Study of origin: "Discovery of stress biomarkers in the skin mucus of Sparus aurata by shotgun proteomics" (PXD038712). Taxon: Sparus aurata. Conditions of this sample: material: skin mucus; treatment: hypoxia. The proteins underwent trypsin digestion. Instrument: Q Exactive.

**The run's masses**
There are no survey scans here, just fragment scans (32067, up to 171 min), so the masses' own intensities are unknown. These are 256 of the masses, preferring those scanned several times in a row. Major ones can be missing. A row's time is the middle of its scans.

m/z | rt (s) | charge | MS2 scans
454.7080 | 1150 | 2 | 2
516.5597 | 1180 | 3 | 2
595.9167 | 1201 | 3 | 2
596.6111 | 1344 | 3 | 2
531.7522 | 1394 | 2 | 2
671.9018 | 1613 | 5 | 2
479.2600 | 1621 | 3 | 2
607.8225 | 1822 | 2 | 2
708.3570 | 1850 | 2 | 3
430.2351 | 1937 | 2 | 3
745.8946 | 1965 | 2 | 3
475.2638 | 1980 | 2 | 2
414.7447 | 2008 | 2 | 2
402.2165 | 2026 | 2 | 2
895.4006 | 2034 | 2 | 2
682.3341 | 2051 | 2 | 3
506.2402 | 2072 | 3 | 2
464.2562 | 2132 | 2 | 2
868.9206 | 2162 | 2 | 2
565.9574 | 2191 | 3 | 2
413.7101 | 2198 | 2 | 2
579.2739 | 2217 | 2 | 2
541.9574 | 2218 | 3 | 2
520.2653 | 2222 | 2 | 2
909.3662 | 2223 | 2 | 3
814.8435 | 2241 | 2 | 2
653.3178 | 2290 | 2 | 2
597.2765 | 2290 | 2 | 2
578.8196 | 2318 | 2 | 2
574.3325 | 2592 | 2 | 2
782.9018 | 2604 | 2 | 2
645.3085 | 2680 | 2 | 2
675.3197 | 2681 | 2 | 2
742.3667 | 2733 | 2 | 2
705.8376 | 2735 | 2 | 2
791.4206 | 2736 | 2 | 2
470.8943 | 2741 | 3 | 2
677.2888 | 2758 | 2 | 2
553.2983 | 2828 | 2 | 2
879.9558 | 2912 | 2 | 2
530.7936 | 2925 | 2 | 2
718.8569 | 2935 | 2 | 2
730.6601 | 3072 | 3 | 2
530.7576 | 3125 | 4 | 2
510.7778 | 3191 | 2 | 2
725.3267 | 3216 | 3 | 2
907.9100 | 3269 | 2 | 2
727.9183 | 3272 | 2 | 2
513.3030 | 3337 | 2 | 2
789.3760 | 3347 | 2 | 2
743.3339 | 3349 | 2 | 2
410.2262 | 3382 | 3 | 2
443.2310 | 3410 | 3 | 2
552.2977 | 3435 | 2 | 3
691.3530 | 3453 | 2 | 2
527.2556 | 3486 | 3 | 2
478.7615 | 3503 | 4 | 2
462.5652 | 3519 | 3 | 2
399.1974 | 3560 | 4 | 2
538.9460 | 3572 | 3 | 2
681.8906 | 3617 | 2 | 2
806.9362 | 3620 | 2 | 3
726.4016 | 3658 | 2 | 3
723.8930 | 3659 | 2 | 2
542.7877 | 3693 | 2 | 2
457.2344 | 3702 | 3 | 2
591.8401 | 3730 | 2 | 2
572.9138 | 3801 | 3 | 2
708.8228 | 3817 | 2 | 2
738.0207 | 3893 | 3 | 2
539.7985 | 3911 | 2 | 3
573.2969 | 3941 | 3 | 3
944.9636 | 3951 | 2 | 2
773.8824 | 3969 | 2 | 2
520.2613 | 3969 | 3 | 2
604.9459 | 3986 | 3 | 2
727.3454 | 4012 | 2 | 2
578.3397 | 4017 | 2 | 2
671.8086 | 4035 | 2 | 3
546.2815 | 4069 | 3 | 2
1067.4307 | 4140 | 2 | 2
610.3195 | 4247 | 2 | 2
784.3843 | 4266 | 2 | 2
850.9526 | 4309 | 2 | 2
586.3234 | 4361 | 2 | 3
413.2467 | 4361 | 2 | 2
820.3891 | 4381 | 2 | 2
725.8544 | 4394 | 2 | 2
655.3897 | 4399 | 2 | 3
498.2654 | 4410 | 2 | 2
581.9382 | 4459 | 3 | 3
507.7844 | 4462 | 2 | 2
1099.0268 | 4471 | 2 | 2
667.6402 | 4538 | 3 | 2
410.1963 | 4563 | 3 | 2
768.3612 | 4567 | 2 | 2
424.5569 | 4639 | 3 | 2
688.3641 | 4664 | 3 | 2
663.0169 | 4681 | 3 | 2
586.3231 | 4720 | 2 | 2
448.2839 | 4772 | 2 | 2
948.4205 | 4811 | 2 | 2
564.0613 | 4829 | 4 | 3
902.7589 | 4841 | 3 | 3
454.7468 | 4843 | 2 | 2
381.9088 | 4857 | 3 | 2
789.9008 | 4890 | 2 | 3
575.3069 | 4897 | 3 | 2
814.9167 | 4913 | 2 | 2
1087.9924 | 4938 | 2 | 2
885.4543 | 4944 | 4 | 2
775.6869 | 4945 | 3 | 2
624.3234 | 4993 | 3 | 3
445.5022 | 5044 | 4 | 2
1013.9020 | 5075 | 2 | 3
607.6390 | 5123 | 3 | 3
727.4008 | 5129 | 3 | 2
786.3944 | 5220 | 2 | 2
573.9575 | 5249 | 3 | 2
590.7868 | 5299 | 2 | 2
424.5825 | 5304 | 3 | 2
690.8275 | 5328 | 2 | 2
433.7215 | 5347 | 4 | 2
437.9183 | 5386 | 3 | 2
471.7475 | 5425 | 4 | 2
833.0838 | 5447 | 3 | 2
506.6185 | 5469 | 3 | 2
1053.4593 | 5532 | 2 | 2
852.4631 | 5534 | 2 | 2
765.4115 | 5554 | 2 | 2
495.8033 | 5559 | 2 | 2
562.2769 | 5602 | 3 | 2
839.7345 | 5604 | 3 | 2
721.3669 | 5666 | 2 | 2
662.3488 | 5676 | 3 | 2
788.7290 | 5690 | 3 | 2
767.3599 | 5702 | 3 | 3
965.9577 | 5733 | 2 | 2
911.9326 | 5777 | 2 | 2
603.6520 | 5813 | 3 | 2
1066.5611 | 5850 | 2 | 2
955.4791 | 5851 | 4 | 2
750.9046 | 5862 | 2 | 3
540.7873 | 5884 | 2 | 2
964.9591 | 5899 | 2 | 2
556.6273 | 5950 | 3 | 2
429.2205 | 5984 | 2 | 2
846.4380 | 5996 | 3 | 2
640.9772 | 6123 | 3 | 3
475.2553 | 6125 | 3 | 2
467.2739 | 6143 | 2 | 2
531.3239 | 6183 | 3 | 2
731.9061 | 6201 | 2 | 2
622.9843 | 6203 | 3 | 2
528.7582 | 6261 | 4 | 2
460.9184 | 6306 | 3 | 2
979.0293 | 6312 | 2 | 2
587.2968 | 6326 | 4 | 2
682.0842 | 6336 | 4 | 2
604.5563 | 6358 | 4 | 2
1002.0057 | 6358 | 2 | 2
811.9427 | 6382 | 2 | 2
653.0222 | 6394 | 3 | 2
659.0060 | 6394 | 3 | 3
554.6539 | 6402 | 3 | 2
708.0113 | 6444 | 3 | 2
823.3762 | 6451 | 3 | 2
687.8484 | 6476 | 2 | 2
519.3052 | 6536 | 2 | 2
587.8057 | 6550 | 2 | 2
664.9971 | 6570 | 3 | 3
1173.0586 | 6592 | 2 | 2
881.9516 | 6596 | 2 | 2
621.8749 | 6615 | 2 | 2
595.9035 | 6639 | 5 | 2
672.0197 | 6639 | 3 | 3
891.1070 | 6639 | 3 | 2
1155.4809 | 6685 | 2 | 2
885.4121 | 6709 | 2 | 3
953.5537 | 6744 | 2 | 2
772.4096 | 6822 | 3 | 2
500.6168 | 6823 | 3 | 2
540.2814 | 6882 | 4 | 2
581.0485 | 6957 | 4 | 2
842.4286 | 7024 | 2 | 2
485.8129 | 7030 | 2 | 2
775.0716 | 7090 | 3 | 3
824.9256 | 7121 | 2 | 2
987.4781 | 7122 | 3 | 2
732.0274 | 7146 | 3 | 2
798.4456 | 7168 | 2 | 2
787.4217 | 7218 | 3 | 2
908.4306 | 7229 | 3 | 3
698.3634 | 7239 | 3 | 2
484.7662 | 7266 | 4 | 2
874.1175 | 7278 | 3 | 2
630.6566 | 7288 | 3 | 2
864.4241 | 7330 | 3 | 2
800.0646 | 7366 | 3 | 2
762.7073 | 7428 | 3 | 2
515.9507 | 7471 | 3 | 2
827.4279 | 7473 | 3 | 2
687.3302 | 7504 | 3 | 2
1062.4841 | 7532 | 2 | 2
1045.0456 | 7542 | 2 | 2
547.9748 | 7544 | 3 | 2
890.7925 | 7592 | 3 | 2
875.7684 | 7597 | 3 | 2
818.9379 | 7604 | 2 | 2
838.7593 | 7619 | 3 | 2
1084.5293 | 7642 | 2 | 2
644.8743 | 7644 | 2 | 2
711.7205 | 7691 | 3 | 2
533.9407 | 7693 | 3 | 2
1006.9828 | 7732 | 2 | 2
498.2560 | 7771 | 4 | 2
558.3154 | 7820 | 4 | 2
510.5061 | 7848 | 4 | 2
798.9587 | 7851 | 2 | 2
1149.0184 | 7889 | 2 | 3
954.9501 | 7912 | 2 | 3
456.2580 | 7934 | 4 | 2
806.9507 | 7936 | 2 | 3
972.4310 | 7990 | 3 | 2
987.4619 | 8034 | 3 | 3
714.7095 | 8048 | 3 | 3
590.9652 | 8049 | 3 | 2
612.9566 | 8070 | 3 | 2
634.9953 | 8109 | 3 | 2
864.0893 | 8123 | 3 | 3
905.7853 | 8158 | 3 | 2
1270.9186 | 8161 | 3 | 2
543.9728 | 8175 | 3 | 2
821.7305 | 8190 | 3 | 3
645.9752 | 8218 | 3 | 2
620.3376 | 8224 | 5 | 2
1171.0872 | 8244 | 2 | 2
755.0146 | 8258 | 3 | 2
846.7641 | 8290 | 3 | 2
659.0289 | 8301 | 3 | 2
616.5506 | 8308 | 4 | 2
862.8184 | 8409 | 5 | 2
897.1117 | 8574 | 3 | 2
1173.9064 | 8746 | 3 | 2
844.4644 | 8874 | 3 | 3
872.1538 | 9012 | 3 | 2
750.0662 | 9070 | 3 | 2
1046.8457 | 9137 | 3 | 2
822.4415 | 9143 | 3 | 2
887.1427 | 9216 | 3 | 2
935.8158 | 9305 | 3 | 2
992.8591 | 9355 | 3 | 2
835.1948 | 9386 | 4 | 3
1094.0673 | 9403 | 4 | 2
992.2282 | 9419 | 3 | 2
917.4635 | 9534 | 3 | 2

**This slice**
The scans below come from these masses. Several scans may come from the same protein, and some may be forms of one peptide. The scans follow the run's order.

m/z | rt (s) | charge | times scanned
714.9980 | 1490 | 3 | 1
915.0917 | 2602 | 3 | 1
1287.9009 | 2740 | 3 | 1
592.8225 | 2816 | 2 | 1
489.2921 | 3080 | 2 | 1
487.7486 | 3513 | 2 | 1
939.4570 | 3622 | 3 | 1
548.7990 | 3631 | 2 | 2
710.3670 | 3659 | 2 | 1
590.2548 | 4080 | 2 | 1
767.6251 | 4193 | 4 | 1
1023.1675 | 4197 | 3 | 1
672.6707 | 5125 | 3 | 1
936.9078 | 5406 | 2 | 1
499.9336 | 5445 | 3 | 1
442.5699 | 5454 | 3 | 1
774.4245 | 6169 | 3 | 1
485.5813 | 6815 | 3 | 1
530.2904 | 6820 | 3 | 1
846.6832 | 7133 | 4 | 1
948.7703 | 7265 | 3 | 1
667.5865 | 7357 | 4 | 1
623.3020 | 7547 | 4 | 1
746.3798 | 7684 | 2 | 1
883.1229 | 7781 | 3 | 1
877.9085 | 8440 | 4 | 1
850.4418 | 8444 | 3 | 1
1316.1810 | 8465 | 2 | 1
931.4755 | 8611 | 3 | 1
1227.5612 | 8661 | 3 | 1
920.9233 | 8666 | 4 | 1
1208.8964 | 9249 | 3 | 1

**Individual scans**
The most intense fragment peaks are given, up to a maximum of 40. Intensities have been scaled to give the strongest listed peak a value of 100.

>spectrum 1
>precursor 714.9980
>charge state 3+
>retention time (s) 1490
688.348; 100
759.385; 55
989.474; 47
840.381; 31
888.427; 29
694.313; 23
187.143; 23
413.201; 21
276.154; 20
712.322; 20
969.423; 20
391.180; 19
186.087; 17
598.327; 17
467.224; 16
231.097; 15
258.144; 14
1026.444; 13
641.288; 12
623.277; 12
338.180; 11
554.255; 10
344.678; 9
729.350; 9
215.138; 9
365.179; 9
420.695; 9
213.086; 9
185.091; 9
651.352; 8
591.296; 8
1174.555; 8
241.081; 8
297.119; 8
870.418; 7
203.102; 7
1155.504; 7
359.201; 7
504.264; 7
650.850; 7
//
Peptide: VTHESSAQEGQTEAPSLDEK (99%)
From: Ubiquitin carboxyl-terminal hydrolase (UCHL3, A0A2R2YUM4)
Fragment matches:
276.154: y2
391.180: y3
504.264: y4
591.296: y5
688.348: y6
344.678: y6^2
759.385: y7
888.427: y8
989.474: y9
1174.555: y11
338.180: b3
467.224: b4
554.255: b5
641.288: b6
712.322: b7
840.381: b8
420.695: b8^2
969.423: b9
1026.444: b10
258.144: y2-H2O
870.418: y8-H2O
623.277: b6-H2O
694.313: b7-H2O
185.091: int PS
186.087: int GQ
203.102: int TE-CO
213.086: int TE-H2O
231.097: int TE
413.201: int PSLD

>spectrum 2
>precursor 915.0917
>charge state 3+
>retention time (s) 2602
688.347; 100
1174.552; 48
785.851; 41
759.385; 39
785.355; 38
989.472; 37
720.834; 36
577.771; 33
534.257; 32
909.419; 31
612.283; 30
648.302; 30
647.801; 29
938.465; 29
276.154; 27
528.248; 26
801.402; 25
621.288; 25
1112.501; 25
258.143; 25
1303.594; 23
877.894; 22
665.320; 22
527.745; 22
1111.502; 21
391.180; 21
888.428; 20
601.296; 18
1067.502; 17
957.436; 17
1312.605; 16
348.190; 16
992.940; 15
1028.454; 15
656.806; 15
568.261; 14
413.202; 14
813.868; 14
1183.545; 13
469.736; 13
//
Relative to scan 1, the neutral mass is about 600.28 Da heavier. Recurring here: scan 1's y2, y3, y6, y7, y8, y9 and y11. Shifted by that mass, divided by the ion's charge: scan 1's b3 to 938.465 (b8 here), b4 to 1067.502 (b9 here), b7 to 1312.605 (b12 here), b8^2 to 720.834 (b13^2 here).
Peptide: DESIRVTHESSAQEGQTEAPSLDEK (99%)
From: Ubiquitin carboxyl-terminal hydrolase (UCHL3, A0A2R2YUM4)
Fragment matches:
276.154: y2
391.180: y3
688.347: y6
759.385: y7
888.428: y8
989.472: y9
1174.552: y11
1303.594: y12
601.296: b5
801.402: b7
938.465: b8
469.736: b8^2
1067.502: b9
534.257: b9^2
577.771: b10^2
621.288: b11^2
1312.605: b12
656.806: b12^2
720.834: b13^2
785.355: b14^2
813.868: b15^2
877.894: b16^2
992.940: b18^2
1028.454: b19^2
258.143: y2-H2O
612.283: b11-H2O^2
647.801: b12-H2O^2
1111.502: b21-H2O^2
909.419: precursor-NH3^3
413.202: int PSLD
648.302: b12-H2O^2 13C
785.851: b14^2 13C

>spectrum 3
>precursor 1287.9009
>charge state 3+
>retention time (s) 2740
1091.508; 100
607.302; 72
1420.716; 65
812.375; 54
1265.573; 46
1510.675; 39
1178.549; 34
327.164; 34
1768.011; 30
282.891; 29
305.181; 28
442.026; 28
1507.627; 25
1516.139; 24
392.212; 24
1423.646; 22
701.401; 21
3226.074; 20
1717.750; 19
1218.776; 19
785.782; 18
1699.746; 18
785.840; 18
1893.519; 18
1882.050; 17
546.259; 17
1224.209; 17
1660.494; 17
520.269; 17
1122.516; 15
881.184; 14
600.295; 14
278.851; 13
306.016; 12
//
Peptide: no peptide assigned

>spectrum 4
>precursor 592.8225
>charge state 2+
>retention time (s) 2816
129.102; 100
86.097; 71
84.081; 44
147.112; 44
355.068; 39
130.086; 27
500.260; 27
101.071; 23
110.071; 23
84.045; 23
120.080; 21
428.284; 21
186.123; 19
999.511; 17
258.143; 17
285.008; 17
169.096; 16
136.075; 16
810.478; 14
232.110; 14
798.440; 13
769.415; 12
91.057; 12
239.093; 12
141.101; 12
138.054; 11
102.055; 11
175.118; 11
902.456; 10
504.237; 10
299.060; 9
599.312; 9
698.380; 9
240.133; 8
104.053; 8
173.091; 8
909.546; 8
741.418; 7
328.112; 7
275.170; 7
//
Peptide: GKPDDIMPAIK (90%)
From: Ubiquitin family domain containing 1 (UBFD1, A0A671UF78)
Fragment matches:
147.112: y1
428.284: y4
902.456: y8
999.511: y9
500.260: y9^2
186.123: b2
129.102: y1-H2O
130.086: y1-NH3
169.096: b2-NH3
328.112: int PDD
84.081: imm(K-NH3)
86.097: imm(L/I)
104.053: imm(M)

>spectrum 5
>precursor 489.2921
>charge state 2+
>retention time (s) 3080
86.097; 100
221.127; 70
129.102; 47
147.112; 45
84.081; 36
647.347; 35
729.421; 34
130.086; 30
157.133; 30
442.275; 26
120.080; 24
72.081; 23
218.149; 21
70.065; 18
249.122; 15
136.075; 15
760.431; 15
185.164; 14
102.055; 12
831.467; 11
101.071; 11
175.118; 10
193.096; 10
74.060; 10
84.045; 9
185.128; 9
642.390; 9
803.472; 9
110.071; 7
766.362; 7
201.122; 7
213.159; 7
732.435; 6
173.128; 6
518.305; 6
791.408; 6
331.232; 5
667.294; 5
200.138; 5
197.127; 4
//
Peptide: RFTIELAK (98%)
From: glutamate dehydrogenase [NAD(P)(+)] (GLUD2, A0A671YX47)
Fragment matches:
147.112: y1
218.149: y2
331.232: y3
518.305: b4
647.347: b5
760.431: b6
831.467: b7
129.102: y1-H2O
130.086: y1-NH3
200.138: y2-H2O
201.122: y2-NH3
732.435: a6
803.472: a7
157.133: int LA-CO
185.128: int LA
221.127: int FT-CO
249.122: int FT
74.060: imm(T)
84.045: imm(E-H2O)
84.081: imm(K-NH3)
86.097: imm(L/I)
102.055: imm(E)
120.080: imm(F)

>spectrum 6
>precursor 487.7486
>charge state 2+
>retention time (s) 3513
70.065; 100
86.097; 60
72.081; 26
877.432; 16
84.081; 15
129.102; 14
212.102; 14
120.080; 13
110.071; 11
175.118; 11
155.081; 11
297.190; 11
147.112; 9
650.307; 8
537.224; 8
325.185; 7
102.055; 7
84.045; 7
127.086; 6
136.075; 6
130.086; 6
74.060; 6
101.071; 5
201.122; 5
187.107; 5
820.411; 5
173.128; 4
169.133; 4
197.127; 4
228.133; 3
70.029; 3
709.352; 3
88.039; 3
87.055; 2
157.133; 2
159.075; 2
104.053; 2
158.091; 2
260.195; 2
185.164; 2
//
Peptide: PGGLIC(cam)MAR (99%)
From: Methyltransferase-like protein 27 (LOC115591624, A0A671UQD7)
Fragment matches:
175.118: y1
537.224: y4
650.307: y5
820.411: y7
877.432: y8
155.081: b2
212.102: b3
325.185: b4
158.091: y1-NH3
127.086: a2
297.190: a4
228.133: int GGL
70.065: imm(P)
86.097: imm(L/I)
104.053: imm(M)

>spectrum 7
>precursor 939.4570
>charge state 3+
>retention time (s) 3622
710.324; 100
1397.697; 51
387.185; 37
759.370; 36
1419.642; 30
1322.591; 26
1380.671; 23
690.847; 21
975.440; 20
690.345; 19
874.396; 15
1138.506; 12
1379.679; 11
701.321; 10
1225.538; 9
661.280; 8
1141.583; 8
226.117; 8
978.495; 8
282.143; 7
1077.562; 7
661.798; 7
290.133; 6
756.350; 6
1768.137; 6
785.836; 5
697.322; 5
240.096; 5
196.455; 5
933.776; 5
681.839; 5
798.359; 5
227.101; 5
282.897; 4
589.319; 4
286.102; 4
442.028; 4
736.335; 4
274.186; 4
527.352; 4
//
Peptide: QQAETRPLAVTSDPPSYTN(deam)GGGGQEVR (90%)
From: Signal transducing adaptor molecule (SH3 domain and ITAM motif) 2 (STAM2, A0A671X2G9)
Fragment matches:
274.186: y2
759.370: y8
874.396: y9
975.440: y10
1138.506: y11
1225.538: y12
1322.591: y13
661.798: y13^2
1419.642: y14
710.324: y14^2
1397.697: b13
701.321: y14-H2O^2
240.096: b2-NH3
697.322: b6-NH3
978.495: b9-NH3
1077.562: b10-NH3
589.319: b11-H2O^2
1379.679: b13-H2O
1380.671: b13-NH3
690.345: b13-H2O^2
933.776: precursor-NH3^3
282.143: int PPS
661.280: int PPSYTN(deam)
690.847: b13-H2O^2 13C

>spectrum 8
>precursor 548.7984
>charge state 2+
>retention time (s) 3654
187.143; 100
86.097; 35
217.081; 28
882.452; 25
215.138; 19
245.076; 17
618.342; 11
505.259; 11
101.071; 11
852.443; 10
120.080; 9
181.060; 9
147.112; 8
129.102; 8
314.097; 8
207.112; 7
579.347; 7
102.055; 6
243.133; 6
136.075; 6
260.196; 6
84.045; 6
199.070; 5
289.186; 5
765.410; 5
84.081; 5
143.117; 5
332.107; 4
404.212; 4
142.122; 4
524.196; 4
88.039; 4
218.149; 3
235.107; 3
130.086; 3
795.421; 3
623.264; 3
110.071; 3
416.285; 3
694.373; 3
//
Peptide: TISTDYGVLK (99%)
From: Peroxiredoxin-1 (PRDX1, A0A671UQR2)
Fragment matches:
147.112: y1
260.196: y2
416.285: y4
579.347: y5
694.373: y6
795.421: y7
882.452: y8
215.138: b2
129.102: y1-H2O
130.086: y1-NH3
187.143: a2
199.070: int TD-H2O
217.081: int TD
84.081: imm(K-NH3)
86.097: imm(L/I)
88.039: imm(D)
136.075: imm(Y)

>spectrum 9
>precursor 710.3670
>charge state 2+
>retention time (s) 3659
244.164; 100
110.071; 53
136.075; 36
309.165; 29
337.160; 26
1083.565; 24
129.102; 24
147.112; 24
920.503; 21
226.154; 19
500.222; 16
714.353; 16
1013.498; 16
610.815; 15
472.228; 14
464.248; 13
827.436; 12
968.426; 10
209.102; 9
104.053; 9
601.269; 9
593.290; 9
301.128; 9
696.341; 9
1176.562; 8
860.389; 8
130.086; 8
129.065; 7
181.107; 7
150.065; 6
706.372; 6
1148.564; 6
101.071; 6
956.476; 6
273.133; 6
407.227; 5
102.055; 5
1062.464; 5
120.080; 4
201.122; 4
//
Peptide: GAAHYTLIEGYPK (99%)
From: Hemopexin (hpxb, A0A671UBA2)
Fragment matches:
147.112: y1
244.164: y2
407.227: y3
464.248: y4
593.290: y5
706.372: y6
920.503: y8
1083.565: y9
610.815: y10^2
129.065: b2
337.160: b4
500.222: b5
601.269: b6
714.353: b7
827.436: b8
956.476: b9
1013.498: b10
1176.562: b11
129.102: y1-H2O
130.086: y1-NH3
226.154: y2-H2O
696.341: b7-H2O
101.071: a2
309.165: a4
472.228: a5
1148.564: a11
181.107: int AH-CO
209.102: int AH
273.133: int HY-CO
301.128: int HY
102.055: imm(E)
110.071: imm(H)
136.075: imm(Y)

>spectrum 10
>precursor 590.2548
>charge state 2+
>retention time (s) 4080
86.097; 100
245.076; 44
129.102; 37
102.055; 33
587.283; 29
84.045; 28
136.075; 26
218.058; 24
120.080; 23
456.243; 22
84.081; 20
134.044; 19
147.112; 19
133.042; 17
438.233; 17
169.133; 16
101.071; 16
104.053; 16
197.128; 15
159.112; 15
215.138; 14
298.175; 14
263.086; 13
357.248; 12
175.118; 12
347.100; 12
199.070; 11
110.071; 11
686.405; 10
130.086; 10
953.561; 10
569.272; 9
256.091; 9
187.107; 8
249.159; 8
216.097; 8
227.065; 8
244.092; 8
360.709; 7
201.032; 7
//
Peptide: PVTSAMIGC(cam)ED (99%)
From: Hemopexin (hpxb, A0A671UBA2)
Fragment matches:
134.044: y1
263.086: y2
197.128: b2
298.175: b3
456.243: b5
587.283: b6
245.076: y2-H2O
438.233: b5-H2O
569.272: b6-H2O
169.133: a2
218.058: int GC(cam)
347.100: int GC(cam)E
84.045: imm(E-H2O)
86.097: imm(L/I)
102.055: imm(E)
104.053: imm(M)
133.042: imm(C(cam))

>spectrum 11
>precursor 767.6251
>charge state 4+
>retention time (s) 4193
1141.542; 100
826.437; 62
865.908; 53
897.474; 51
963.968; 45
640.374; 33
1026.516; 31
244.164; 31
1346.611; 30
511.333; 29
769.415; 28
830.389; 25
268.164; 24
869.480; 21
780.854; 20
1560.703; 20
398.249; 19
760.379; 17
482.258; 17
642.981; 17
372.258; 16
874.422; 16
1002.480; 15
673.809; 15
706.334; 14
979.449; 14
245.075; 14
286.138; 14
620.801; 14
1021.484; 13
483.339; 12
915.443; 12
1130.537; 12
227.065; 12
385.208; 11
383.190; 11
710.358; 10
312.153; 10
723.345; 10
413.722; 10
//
Peptide: RLQIEEGAEDPVAVDVSEQQNGSEDKPK (99%)
From: EF-hand domain family, member D2 (EFHD2, A0A671TVG7)
Fragment matches:
244.164: y2
372.258: y3
760.379: y7
874.422: y8
1002.480: y9
1130.537: y10
1346.611: y12
673.809: y12^2
723.345: y13^2
1560.703: y14
780.854: y14^2
830.389: y15^2
865.908: y16^2
915.443: y17^2
963.968: y18^2
642.981: y18^3
1021.484: y19^2
398.249: b3
511.333: b4
640.374: b5
769.415: b6
385.208: b6^2
826.437: b7
413.722: b7^2
897.474: b8
1026.516: b9
1141.542: b10
483.339: a4
869.480: a8
227.065: int ED-H2O
245.075: int ED
268.164: int PVA
286.138: int AVD
312.153: int DPV
383.190: int DPVA
482.258: int PVAVD

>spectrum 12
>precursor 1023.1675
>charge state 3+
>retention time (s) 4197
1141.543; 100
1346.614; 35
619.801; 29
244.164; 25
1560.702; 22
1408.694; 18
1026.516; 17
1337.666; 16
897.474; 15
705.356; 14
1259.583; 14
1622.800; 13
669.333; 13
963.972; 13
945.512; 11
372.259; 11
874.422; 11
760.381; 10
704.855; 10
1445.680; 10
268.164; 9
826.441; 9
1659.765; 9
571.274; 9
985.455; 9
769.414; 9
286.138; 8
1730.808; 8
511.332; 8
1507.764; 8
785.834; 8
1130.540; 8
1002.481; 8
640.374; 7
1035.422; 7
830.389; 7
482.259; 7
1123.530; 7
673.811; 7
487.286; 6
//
Same neutral mass as scan 11, in a different charge state and at about the same time. The peaks in common include that scan's y8, y9, y10, y12, y12^2, y14, y15^2 and y18^2.
Peptide: RLQIEEGAEDPVAVDVSEQQNGSEDKPK (99%)
From: EF-hand domain family, member D2 (EFHD2, A0A671TVG7)
Fragment matches:
244.164: y2
372.259: y3
487.286: y4
760.381: y7
874.422: y8
1002.481: y9
1130.540: y10
1259.583: y11
1346.614: y12
673.811: y12^2
1445.680: y13
1560.702: y14
1659.765: y15
830.389: y15^2
1730.808: y16
963.972: y18^2
511.332: b4
640.374: b5
769.414: b6
826.441: b7
897.474: b8
1026.516: b9
1141.543: b10
571.274: b10^2
619.801: b11^2
1337.666: b12
669.333: b12^2
1408.694: b13
704.855: b13^2
1507.764: b14
1622.800: b15
985.455: y9-NH3
1123.530: b10-H2O
268.164: int PVA
286.138: int AVD
482.259: int PVAVD
705.356: b13^2 13C

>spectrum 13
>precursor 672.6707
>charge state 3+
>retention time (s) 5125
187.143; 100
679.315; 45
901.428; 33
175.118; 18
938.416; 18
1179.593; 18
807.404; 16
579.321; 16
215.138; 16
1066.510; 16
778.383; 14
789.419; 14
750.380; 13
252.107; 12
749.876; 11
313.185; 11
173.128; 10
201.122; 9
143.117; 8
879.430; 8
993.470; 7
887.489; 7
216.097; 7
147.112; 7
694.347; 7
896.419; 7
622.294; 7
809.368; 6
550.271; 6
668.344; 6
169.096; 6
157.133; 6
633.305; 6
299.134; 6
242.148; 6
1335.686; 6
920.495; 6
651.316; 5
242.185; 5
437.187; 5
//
Relative to scan 8, this peptide measures about 919.41 Da heavier. The peaks in common include that scan's b2. Shifted by that mass: that scan's y1 to 1066.510 (y9 here), y2 to 1179.593 (y10 here), y4 to 1335.686 (y12 here).
Peptide: TISTDYGVLKEDDGIAYR (99%)
From: Peroxiredoxin-1 (PRDX1, A0A671UQR2)
Fragment matches:
175.118: y1
579.321: y5
694.347: y6
809.368: y7
938.416: y8
1066.510: y9
1179.593: y10
1335.686: y12
668.344: y12^2
749.876: y13^2
901.428: y16^2
215.138: b2
187.143: a2
173.128: int IS-CO
201.122: int IS
242.148: int GIA
242.185: int LK
750.380: y13^2 13C

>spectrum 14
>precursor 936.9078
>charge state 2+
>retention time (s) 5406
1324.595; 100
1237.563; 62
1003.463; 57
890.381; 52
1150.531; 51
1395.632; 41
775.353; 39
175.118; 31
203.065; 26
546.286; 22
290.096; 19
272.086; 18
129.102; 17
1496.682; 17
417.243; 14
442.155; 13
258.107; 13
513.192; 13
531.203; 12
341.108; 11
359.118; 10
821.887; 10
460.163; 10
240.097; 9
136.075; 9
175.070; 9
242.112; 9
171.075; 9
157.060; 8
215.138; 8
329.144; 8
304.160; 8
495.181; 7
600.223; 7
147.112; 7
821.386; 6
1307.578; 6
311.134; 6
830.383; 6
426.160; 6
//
Peptide: SDSSTASSFLDNDELER (99%)
From: RNA-binding protein 39 (RBM39, A0A671XHN3)
Fragment matches:
175.118: y1
304.160: y2
417.243: y3
546.286: y4
775.353: y6
890.381: y7
1003.463: y8
1150.531: y9
1237.563: y10
1324.595: y11
1395.632: y12
1496.682: y13
203.065: b2
290.096: b3
1307.578: y11-NH3
272.086: b3-H2O
359.118: b4-H2O
460.163: b5-H2O
531.203: b6-H2O
175.070: a2

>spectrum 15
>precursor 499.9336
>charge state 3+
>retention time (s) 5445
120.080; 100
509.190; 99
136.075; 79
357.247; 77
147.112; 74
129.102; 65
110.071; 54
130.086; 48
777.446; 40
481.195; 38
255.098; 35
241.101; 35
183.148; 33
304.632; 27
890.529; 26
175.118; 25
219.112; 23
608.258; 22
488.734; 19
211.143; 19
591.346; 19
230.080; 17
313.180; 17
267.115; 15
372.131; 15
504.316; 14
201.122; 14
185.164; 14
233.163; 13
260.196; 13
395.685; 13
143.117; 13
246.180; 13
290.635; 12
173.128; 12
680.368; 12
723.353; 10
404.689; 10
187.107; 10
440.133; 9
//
Peptide: PC(cam)NHVLSVSFPIK (99%)
From: glutamate dehydrogenase [NAD(P)(+)] (GLUD2, A0A671YX47)
Fragment matches:
147.112: y1
260.196: y2
357.247: y3
504.316: y4
591.346: y5
777.446: y7
890.529: y8
372.131: b3
509.190: b4
255.098: b4^2
608.258: b5
304.632: b5^2
404.689: b7^2
129.102: y1-H2O
130.086: y1-NH3
395.685: b7-H2O^2
488.734: b9-H2O^2
481.195: a4
173.128: int LS-CO
183.148: int PI-CO
187.107: int SV
201.122: int LS
211.143: int PI
110.071: imm(H)
120.080: imm(F)

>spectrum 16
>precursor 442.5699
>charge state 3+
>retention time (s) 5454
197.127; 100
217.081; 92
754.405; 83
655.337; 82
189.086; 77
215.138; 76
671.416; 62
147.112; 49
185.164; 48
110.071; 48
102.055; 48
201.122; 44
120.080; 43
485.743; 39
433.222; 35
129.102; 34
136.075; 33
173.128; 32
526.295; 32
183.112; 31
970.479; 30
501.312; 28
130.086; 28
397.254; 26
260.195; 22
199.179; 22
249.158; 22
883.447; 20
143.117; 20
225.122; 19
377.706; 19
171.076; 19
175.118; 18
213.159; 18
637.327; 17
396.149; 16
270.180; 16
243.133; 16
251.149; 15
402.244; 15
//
Peptide: ELLSEVEEHLK (99%)
From: ATP-dependent RNA helicase (DDX1, A0A671WIC3)
Fragment matches:
147.112: y1
260.195: y2
397.254: y3
526.295: y4
655.337: y5
754.405: y6
377.706: y6^2
883.447: y7
970.479: y8
485.743: y8^2
243.133: b2
129.102: y1-H2O
130.086: y1-NH3
637.327: y5-H2O
433.222: y7-H2O^2
225.122: b2-H2O
102.055: a1
215.138: a2
173.128: int LS-CO
183.112: int LS-H2O
189.086: int SE-CO
201.122: int LS
217.081: int SE
251.149: int HL
396.149: int EEH
110.071: imm(H)
Likely co-fragmented peptide: VLGIVGLGR, 2+, precursor 442.29. Ions: y1 175.118, b2 213.159, b3 270.180, y4 402.244, y5 501.312, y7 671.416

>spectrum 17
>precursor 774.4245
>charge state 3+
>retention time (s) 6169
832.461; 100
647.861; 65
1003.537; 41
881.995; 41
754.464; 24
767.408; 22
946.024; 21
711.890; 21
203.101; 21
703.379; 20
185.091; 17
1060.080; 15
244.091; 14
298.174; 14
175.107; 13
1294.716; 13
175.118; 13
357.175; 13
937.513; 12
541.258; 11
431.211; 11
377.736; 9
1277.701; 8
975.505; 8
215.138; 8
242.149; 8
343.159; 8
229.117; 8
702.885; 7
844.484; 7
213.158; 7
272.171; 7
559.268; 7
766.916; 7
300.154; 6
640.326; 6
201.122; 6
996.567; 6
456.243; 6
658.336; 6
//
Peptide: TTLDQVLQQPGVTADAVGVRPR (90%)
From: Pyrroline-5-carboxylate reductase (pycr1a, A0A671YRW2)
Fragment matches:
175.118: y1
272.171: y2
754.464: y7
377.736: y7^2
1294.716: y13
647.861: y13^2
711.890: y14^2
832.461: y16^2
881.995: y17^2
946.024: y18^2
1003.537: y19^2
1060.080: y20^2
203.101: b2
431.211: b4
559.268: b5
658.336: b6
702.885: y14-H2O^2
703.379: y14-NH3^2
766.916: y15-H2O^2
767.408: y15-NH3^2
937.513: y18-NH3^2
185.091: b2-H2O
298.174: b3-H2O
541.258: b5-H2O
640.326: b6-H2O
175.107: a2
201.122: int VT
213.158: int VL
215.138: int TL
229.117: int LD
242.149: int LQ
244.091: int DQ
343.159: int DQV
357.175: int LDQ
456.243: int LDQV

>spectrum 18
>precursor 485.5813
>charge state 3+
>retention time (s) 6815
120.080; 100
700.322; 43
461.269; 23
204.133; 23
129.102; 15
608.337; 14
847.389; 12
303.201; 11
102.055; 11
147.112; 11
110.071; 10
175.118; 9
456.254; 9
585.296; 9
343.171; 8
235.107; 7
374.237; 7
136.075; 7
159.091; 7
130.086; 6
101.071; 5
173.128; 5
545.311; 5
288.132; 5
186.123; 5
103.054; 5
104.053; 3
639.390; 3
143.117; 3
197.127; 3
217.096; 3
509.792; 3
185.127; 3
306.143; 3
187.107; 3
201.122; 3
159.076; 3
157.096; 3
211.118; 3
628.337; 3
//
Peptide: ARDLEDFFSAVGK (99%)
From: RNA-binding protein 39 (RBM39, A0A671XHN3)
Fragment matches:
147.112: y1
204.133: y2
303.201: y3
374.237: y4
461.269: y5
608.337: y6
343.171: b3
456.254: b4
585.296: b5
700.322: b6
847.389: b7
129.102: y1-H2O
130.086: y1-NH3
186.123: y2-H2O
187.107: y2-NH3
211.118: b2-NH3
157.096: int VG
159.076: int SA
217.096: int FS-H2O
235.107: int FS
288.132: int FSA-H2O
306.143: int FSA
102.055: imm(E)
120.080: imm(F)

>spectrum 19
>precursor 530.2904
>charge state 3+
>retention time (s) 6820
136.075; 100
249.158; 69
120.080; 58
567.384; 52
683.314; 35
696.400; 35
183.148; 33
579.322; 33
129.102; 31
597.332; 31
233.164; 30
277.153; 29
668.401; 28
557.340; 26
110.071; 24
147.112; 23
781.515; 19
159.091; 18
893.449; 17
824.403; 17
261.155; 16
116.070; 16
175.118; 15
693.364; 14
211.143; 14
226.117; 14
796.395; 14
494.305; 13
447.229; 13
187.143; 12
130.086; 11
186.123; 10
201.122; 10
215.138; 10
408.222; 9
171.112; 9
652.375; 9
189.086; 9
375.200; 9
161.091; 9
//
Peptide: ERLPTVPLSGMFNK (99%)
From: Ubiquitin family domain containing 1 (UBFD1, A0A671UF78)
Fragment matches:
147.112: y1
261.155: y2
408.222: y3
683.314: y6
796.395: y7
893.449: y8
447.229: y8^2
597.332: b5
696.400: b6
129.102: y1-H2O
130.086: y1-NH3
579.322: b5-H2O
668.401: a6
120.080: imm(F)

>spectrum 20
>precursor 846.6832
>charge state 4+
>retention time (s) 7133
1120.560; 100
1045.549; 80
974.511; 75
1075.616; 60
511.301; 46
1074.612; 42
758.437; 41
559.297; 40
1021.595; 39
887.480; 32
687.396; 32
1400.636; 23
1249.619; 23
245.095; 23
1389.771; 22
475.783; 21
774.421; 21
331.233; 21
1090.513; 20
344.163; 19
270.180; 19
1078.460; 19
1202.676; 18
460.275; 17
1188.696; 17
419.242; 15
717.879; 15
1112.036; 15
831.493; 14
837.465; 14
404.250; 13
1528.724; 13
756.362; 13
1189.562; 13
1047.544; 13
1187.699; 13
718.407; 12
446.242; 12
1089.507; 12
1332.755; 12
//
Peptide: KRPMPLNIAPSGDGLSTSTNSDVASEANLEALK (90%)
From: Dual specificity mitogen-activated protein kinase kinase 2 (map2k2b, A0A671X2R8)
Fragment matches:
331.233: y3
460.275: y4
687.396: y6
758.437: y7
887.480: y8
974.511: y9
1045.549: y10
419.242: b7^2
475.783: b8^2
1021.595: b9
511.301: b9^2
717.879: b14^2
774.421: b15^2
1112.036: b22-NH3^2

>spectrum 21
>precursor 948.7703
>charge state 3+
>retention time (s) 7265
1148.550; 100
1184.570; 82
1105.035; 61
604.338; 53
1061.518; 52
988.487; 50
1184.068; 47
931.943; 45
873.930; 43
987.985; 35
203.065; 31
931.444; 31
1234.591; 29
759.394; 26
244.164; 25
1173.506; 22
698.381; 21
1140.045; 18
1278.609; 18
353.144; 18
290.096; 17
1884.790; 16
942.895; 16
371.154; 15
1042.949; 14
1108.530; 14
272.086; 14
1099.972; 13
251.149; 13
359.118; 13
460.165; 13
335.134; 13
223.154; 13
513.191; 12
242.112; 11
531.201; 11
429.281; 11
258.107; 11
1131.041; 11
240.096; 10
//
Peptide: SDSSTASSFLDNDELERTGIDLGTTGR (90%)
From: RNA-binding protein 39 (RBM39, A0A671XHN3)
Fragment matches:
604.338: y6
759.394: y14^2
873.930: y16^2
931.444: y17^2
987.985: y18^2
1061.518: y19^2
1105.035: y20^2
1148.550: y21^2
1184.068: y22^2
1234.591: y23^2
203.065: b2
290.096: b3
1140.045: y21-NH3^2
272.086: b3-H2O
359.118: b4-H2O
460.165: b5-H2O
531.201: b6-H2O
931.943: y17^2 13C
988.487: y18^2 13C
1184.570: y22^2 13C

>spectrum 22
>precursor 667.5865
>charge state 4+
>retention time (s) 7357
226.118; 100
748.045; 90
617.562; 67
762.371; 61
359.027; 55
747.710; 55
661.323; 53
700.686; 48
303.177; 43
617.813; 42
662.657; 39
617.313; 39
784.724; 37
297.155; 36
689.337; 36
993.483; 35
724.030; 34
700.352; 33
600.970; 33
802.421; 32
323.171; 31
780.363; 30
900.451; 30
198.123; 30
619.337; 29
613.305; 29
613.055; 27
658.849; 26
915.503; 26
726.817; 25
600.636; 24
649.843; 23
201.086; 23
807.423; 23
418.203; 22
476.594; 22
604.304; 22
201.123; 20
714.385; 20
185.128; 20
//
Peptide: unidentified

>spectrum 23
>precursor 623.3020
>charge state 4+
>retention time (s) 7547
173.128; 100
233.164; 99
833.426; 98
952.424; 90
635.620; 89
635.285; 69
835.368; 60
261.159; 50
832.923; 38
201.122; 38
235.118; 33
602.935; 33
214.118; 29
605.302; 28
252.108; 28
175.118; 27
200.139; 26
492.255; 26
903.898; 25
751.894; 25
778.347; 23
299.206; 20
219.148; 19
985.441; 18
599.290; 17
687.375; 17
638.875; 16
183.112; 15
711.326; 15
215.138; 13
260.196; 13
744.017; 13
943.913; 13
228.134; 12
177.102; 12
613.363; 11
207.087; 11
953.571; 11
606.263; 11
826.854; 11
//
Peptide: IFVGGIPHNC(cam)GEPELRDYFNR (90%)
From: DAZ-associated protein 1 (DAZAP1, A0A671VGY0)
Fragment matches:
175.118: y1
599.290: y4
492.255: y7^2
605.302: y9^2
778.347: y12^2
835.368: y13^2
903.898: y14^2
602.935: y14^3
952.424: y15^2
635.285: y15^3
744.017: y19^3
261.159: b2
826.854: y13-NH3^2
943.913: y15-NH3^2
233.164: a2
214.118: int VGG
228.134: int GGI
235.118: int PH
252.108: int HN
635.620: y15^3 13C

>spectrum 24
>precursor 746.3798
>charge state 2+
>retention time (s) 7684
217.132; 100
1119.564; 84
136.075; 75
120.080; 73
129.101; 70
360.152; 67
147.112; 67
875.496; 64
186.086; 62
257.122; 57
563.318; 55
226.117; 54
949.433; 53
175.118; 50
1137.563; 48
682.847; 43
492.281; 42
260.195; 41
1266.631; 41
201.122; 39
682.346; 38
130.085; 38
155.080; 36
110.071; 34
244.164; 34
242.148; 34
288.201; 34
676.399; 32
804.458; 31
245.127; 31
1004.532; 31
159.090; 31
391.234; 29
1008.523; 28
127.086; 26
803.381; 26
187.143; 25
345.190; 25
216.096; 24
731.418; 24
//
Peptide: AGPFDEAQIATMLK (99%)
From: non-specific serine/threonine protein kinase (stk26, A0A671TNA9)
Fragment matches:
147.112: y1
260.195: y2
391.234: y3
492.281: y4
563.318: y5
676.399: y6
804.458: y7
875.496: y8
1004.532: y9
1119.564: y10
1266.631: y11
682.346: y12^2
226.117: b3
129.101: y1-H2O
130.085: y1-NH3
127.086: int GP-CO
155.080: int GP
217.132: int PF-CO
242.148: int QI
245.127: int PF
360.152: int PFD
120.080: imm(F)
682.847: y12^2 13C

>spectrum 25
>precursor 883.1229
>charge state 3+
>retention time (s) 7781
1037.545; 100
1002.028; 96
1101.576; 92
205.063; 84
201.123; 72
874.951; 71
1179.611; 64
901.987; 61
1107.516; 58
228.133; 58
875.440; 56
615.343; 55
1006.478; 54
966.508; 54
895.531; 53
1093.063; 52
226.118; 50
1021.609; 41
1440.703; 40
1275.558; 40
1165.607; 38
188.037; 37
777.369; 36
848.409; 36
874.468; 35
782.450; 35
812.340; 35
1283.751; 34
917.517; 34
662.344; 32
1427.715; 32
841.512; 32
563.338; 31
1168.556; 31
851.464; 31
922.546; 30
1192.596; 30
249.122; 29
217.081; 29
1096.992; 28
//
Peptide: GM(ox)LQQAAETGLYQDLRPALLGTER (90%)
From: Methyltransferase-like protein 27 (LOC115591624, A0A671UQD7)
Fragment matches:
563.338: y10^2
851.464: y15^2
901.987: y16^2
966.508: y17^2
1002.028: y18^2
1037.545: y19^2
1101.576: y20^2
1165.607: y21^2
205.063: b2
1093.063: y20-NH3^2

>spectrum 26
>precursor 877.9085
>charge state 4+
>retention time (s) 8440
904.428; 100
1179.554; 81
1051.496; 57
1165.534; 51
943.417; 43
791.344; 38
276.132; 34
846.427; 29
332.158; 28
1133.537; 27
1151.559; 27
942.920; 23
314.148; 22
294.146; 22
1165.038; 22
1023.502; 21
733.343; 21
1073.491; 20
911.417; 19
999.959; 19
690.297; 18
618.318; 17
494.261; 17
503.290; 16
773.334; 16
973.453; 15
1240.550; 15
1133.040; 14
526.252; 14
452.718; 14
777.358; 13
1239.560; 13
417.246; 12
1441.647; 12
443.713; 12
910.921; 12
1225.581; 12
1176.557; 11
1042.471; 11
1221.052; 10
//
Peptide: unassigned

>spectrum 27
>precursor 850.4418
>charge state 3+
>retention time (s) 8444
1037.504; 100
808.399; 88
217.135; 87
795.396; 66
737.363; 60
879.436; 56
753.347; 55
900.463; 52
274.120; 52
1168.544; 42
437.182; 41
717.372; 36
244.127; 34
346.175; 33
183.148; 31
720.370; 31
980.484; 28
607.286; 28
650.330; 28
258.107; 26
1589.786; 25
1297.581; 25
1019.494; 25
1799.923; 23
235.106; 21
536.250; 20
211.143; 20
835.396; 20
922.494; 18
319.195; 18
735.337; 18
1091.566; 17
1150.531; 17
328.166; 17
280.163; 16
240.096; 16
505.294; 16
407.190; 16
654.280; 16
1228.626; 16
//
Peptide: MITAAYVPLPTYHNLFPDSVTAK (90%)
From: RNA-binding protein 39 (RBM39, A0A671XHN3)
Fragment matches:
319.195: y3
505.294: y5
717.372: y7
1091.566: y10
1228.626: y11
1589.786: y14
795.396: y14^2
1799.923: y16
900.463: y16^2
346.175: b3
328.166: b3-H2O
217.135: a2
244.127: int TAA
407.190: int TAAY

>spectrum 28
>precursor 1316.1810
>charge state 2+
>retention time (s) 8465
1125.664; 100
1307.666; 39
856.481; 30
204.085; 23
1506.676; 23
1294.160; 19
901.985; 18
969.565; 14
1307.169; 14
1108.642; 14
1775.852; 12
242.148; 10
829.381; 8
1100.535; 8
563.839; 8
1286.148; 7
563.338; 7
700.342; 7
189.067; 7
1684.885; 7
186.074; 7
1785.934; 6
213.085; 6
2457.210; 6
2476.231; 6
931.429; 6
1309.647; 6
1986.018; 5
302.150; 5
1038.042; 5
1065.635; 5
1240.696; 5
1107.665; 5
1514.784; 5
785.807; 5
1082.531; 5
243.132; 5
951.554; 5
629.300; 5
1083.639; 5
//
Peptide: GMLQQAAETGLYQDLRPALLGTER (90%)
From: Methyltransferase-like protein 27 (LOC115591624, A0A671UQD7)
Fragment matches:
856.481: y8
1125.664: y10
1240.696: y11
901.985: y16^2
189.067: b2
302.150: b3
629.300: b6
700.342: b7
829.381: b8
1100.535: b11
1506.676: b14
1775.852: b16
2457.210: b23
1107.665: y10-H2O
1108.642: y10-NH3
1514.784: y13-NH3
1684.885: y15-NH3
1785.934: y16-NH3
1986.018: y18-NH3
1082.531: b11-H2O
1307.169: precursor-H2O^2
1307.666: precursor-NH3^2
242.148: int LQ

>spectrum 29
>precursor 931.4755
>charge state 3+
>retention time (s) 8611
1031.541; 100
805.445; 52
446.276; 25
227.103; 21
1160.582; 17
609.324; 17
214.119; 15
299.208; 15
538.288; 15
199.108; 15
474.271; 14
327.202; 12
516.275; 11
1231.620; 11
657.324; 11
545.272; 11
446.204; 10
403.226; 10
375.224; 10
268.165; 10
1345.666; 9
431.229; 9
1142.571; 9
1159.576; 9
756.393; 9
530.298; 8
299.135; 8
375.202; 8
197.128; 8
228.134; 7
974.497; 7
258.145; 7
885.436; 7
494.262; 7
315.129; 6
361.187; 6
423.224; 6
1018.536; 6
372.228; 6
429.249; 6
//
Peptide: GVGLFPSNFVTTNLNAEPEPVAYVEK (90%)
From: Signal transducing adaptor molecule (SH3 domain and ITAM motif) 2 (STAM2, A0A671X2G9)
Fragment matches:
375.224: y3
538.288: y4
609.324: y5
805.445: y7
403.226: y7^2
1031.541: y9
516.275: y9^2
1160.582: y10
1231.620: y11
1345.666: y12
214.119: b3
327.202: b4
474.271: b5
1018.536: b10
258.145: y2-H2O
1142.571: y10-H2O
299.208: a4
446.276: a5
197.128: int PV
199.108: int EP-CO
227.103: int EP
228.134: int NL
268.165: int PVA
299.135: int PSN
315.129: int NAE
361.187: int NFV
423.224: int PEPV
431.229: int PVAY
446.204: int FPSN
494.262: int PEPVA
530.298: int PVAYV
545.272: int PSNFV
657.324: int PEPVAY

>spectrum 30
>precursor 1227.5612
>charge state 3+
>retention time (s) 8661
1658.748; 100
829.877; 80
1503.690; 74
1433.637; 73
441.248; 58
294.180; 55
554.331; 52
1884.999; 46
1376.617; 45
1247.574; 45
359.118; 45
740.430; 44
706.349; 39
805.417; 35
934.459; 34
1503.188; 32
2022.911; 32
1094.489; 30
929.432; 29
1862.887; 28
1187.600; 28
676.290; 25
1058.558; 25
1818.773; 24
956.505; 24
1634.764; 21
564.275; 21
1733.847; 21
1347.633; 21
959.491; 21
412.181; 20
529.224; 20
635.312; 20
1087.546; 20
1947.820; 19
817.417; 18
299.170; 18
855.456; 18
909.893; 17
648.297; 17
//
Peptide: GIQDDFPGVPTHLDAAVEC(cam)PQGEC(cam)MTDSVLFFK (99%)
From: Hemopexin (hpxb, A0A671UBA2)
Fragment matches:
294.180: y2
441.248: y3
554.331: y4
740.430: y6
855.456: y7
956.505: y8
1087.546: y9
1247.574: y10
1376.617: y11
1433.637: y12
1658.748: y14
829.877: y14^2
1818.773: y15
909.893: y15^2
1947.820: y16
1503.188: y27^2
299.170: b3
529.224: b5
676.290: b6
929.432: b9
1634.764: b16
1733.847: b17
1862.887: b18
2022.911: b19
648.297: a6
359.118: int QDD
412.181: int PQGE
564.275: int PTHLD
635.312: int PTHLDA
1503.690: y27^2 13C

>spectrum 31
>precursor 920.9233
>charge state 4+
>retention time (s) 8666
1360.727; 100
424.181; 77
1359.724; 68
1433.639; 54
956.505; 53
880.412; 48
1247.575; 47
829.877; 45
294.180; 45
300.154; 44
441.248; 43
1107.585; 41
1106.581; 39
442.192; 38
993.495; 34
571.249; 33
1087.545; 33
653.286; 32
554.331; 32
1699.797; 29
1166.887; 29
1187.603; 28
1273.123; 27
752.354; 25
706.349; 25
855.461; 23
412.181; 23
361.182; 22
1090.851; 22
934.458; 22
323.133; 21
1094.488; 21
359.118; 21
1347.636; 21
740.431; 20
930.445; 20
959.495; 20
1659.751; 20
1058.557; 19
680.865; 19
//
The same neutral mass as scan 30, at another charge and at about the same time. The peaks in common include scan 30's y4, y6, y7, y8, y9, y10, y12 and y14^2.
Peptide: GIQDDFPGVPTHLDAAVEC(cam)PQGEC(cam)MTDSVLFFK (90%)
From: Hemopexin (hpxb, A0A671UBA2)
Fragment matches:
294.180: y2
441.248: y3
554.331: y4
740.431: y6
855.461: y7
956.505: y8
1087.545: y9
1247.575: y10
1433.639: y12
829.877: y14^2
300.154: int LDA
359.118: int QDD
412.181: int PQGE

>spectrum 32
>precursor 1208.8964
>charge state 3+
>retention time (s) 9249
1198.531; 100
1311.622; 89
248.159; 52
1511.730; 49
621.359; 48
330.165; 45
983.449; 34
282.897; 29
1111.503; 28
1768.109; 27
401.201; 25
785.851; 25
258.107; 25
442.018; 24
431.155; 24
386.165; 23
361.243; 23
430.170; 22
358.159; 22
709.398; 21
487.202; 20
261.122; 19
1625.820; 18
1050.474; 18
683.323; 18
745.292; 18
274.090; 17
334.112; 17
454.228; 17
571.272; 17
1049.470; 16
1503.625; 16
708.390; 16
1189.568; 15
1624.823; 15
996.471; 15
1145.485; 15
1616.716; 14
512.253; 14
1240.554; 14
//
Peptide: TIDLEEAEDEIEDIQQEITVLSQC(cam)DSPYITK (90%)
From: non-specific serine/threonine protein kinase (stk26, A0A671TNA9)
Fragment matches:
248.159: y2
361.243: y3
621.359: y5
708.390: y6
983.449: y8
1111.503: y9
1198.531: y10
1311.622: y11
1511.730: y13
1624.823: y14
330.165: b3
1145.485: b10
683.323: b6-H2O
1240.554: b11-H2O
258.107: int QE
261.122: int PY
358.159: int DLE
386.165: int QQE
487.202: int DLEE
1625.820: y14 13C

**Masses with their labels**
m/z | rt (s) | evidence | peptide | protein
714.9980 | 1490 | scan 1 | VTHESSAQEGQTEAPSLDEK | UCHL3
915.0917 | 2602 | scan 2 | DESIRVTHESSAQEGQTEAPSLDEK | UCHL3
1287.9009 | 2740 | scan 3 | unlabelled | -
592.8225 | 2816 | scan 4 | GKPDDIMPAIK | UBFD1
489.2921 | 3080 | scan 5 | RFTIELAK | GLUD2
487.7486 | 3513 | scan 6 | PGGLIC(cam)MAR | Methyltransferase-like protein 27 (A0A671UQD7)
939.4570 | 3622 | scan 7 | QQAETRPLAVTSDPPSYTN(deam)GGGGQEVR | STAM2
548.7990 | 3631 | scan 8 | TISTDYGVLK | PRDX1
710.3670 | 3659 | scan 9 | GAAHYTLIEGYPK | hpxb
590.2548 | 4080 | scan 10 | PVTSAMIGC(cam)ED | hpxb
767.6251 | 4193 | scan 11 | RLQIEEGAEDPVAVDVSEQQNGSEDKPK | EFHD2
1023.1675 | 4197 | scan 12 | RLQIEEGAEDPVAVDVSEQQNGSEDKPK | EFHD2
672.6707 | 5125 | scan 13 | TISTDYGVLKEDDGIAYR | PRDX1
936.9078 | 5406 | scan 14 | SDSSTASSFLDNDELER | RBM39
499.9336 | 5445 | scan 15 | PC(cam)NHVLSVSFPIK | GLUD2
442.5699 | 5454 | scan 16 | ELLSEVEEHLK | DDX1
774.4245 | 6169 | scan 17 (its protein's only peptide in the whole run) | TTLDQVLQQPGVTADAVGVRPR | pycr1a (rests on one peptide)
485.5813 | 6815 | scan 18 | ARDLEDFFSAVGK | RBM39
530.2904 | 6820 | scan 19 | ERLPTVPLSGMFNK | UBFD1
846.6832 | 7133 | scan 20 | KRPMPLNIAPSGDGLSTSTNSDVASEANLEALK | map2k2b
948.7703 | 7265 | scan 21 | SDSSTASSFLDNDELERTGIDLGTTGR | RBM39
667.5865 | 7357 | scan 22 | unlabelled | -
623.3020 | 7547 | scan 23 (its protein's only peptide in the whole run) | IFVGGIPHNC(cam)GEPELRDYFNR | DAZAP1 (rests on one peptide)
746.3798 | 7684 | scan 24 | AGPFDEAQIATMLK | stk26
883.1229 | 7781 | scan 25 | GM(ox)LQQAAETGLYQDLRPALLGTER | Methyltransferase-like protein 27 (A0A671UQD7)
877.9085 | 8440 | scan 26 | unlabelled | -
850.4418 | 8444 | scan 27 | MITAAYVPLPTYHNLFPDSVTAK | RBM39
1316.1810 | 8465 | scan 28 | GMLQQAAETGLYQDLRPALLGTER | Methyltransferase-like protein 27 (A0A671UQD7)
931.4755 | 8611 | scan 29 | GVGLFPSNFVTTNLNAEPEPVAYVEK | STAM2
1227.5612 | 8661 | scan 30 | GIQDDFPGVPTHLDAAVEC(cam)PQGEC(cam)MTDSVLFFK | hpxb
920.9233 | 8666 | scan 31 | GIQDDFPGVPTHLDAAVEC(cam)PQGEC(cam)MTDSVLFFK | hpxb
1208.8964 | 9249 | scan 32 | TIDLEEAEDEIEDIQQEITVLSQC(cam)DSPYITK | stk26

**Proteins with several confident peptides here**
- Scans 1 and 2: 2 peptides of Ubiquitin carboxyl-terminal hydrolase (UCHL3, A0A2R2YUM4). These scans cover residues 141-165 of its 232 residues.
- Scans 4 and 19: 2 peptides of Ubiquitin family domain containing 1 (UBFD1, A0A671UF78). These scans cover residues 171-181 and 185-198 of its 283 residues.
- Scans 5 and 15: 2 peptides of glutamate dehydrogenase [NAD(P)(+)] (GLUD2, A0A671YX47). These scans cover residues 95-107 and 188-195 of its 542 residues.
- Scans 6, 25 and 28: 2 peptides of Methyltransferase-like protein 27 (LOC115591624, A0A671UQD7). These scans cover residues 99-122 and 158-166 of its 241 residues.
- Scans 7 and 29: 2 peptides of Signal transducing adaptor molecule (SH3 domain and ITAM motif) 2 (STAM2, A0A671X2G9). These scans cover residues 181-207 and 249-274 of its 511 residues.
- Scans 8 and 13: 2 peptides of Peroxiredoxin-1 (PRDX1, A0A671UQR2). These scans cover residues 111-128 of its 198 residues.
- Scans 9, 10, 30 and 31: 3 peptides of Hemopexin (hpxb, A0A671UBA2). These scans cover residues 132-164, 319-331 and 425-435 of its 435 residues.
- Scans 14, 18, 21 and 27: 4 peptides of RNA-binding protein 39 (RBM39, A0A671XHN3). These scans cover residues 143-155, 309-335 and 470-492 of its 500 residues.
- Scans 24 and 32: 2 peptides of non-specific serine/threonine protein kinase (stk26, A0A671TNA9). These scans cover residues 91-121 and 150-163 of its 458 residues.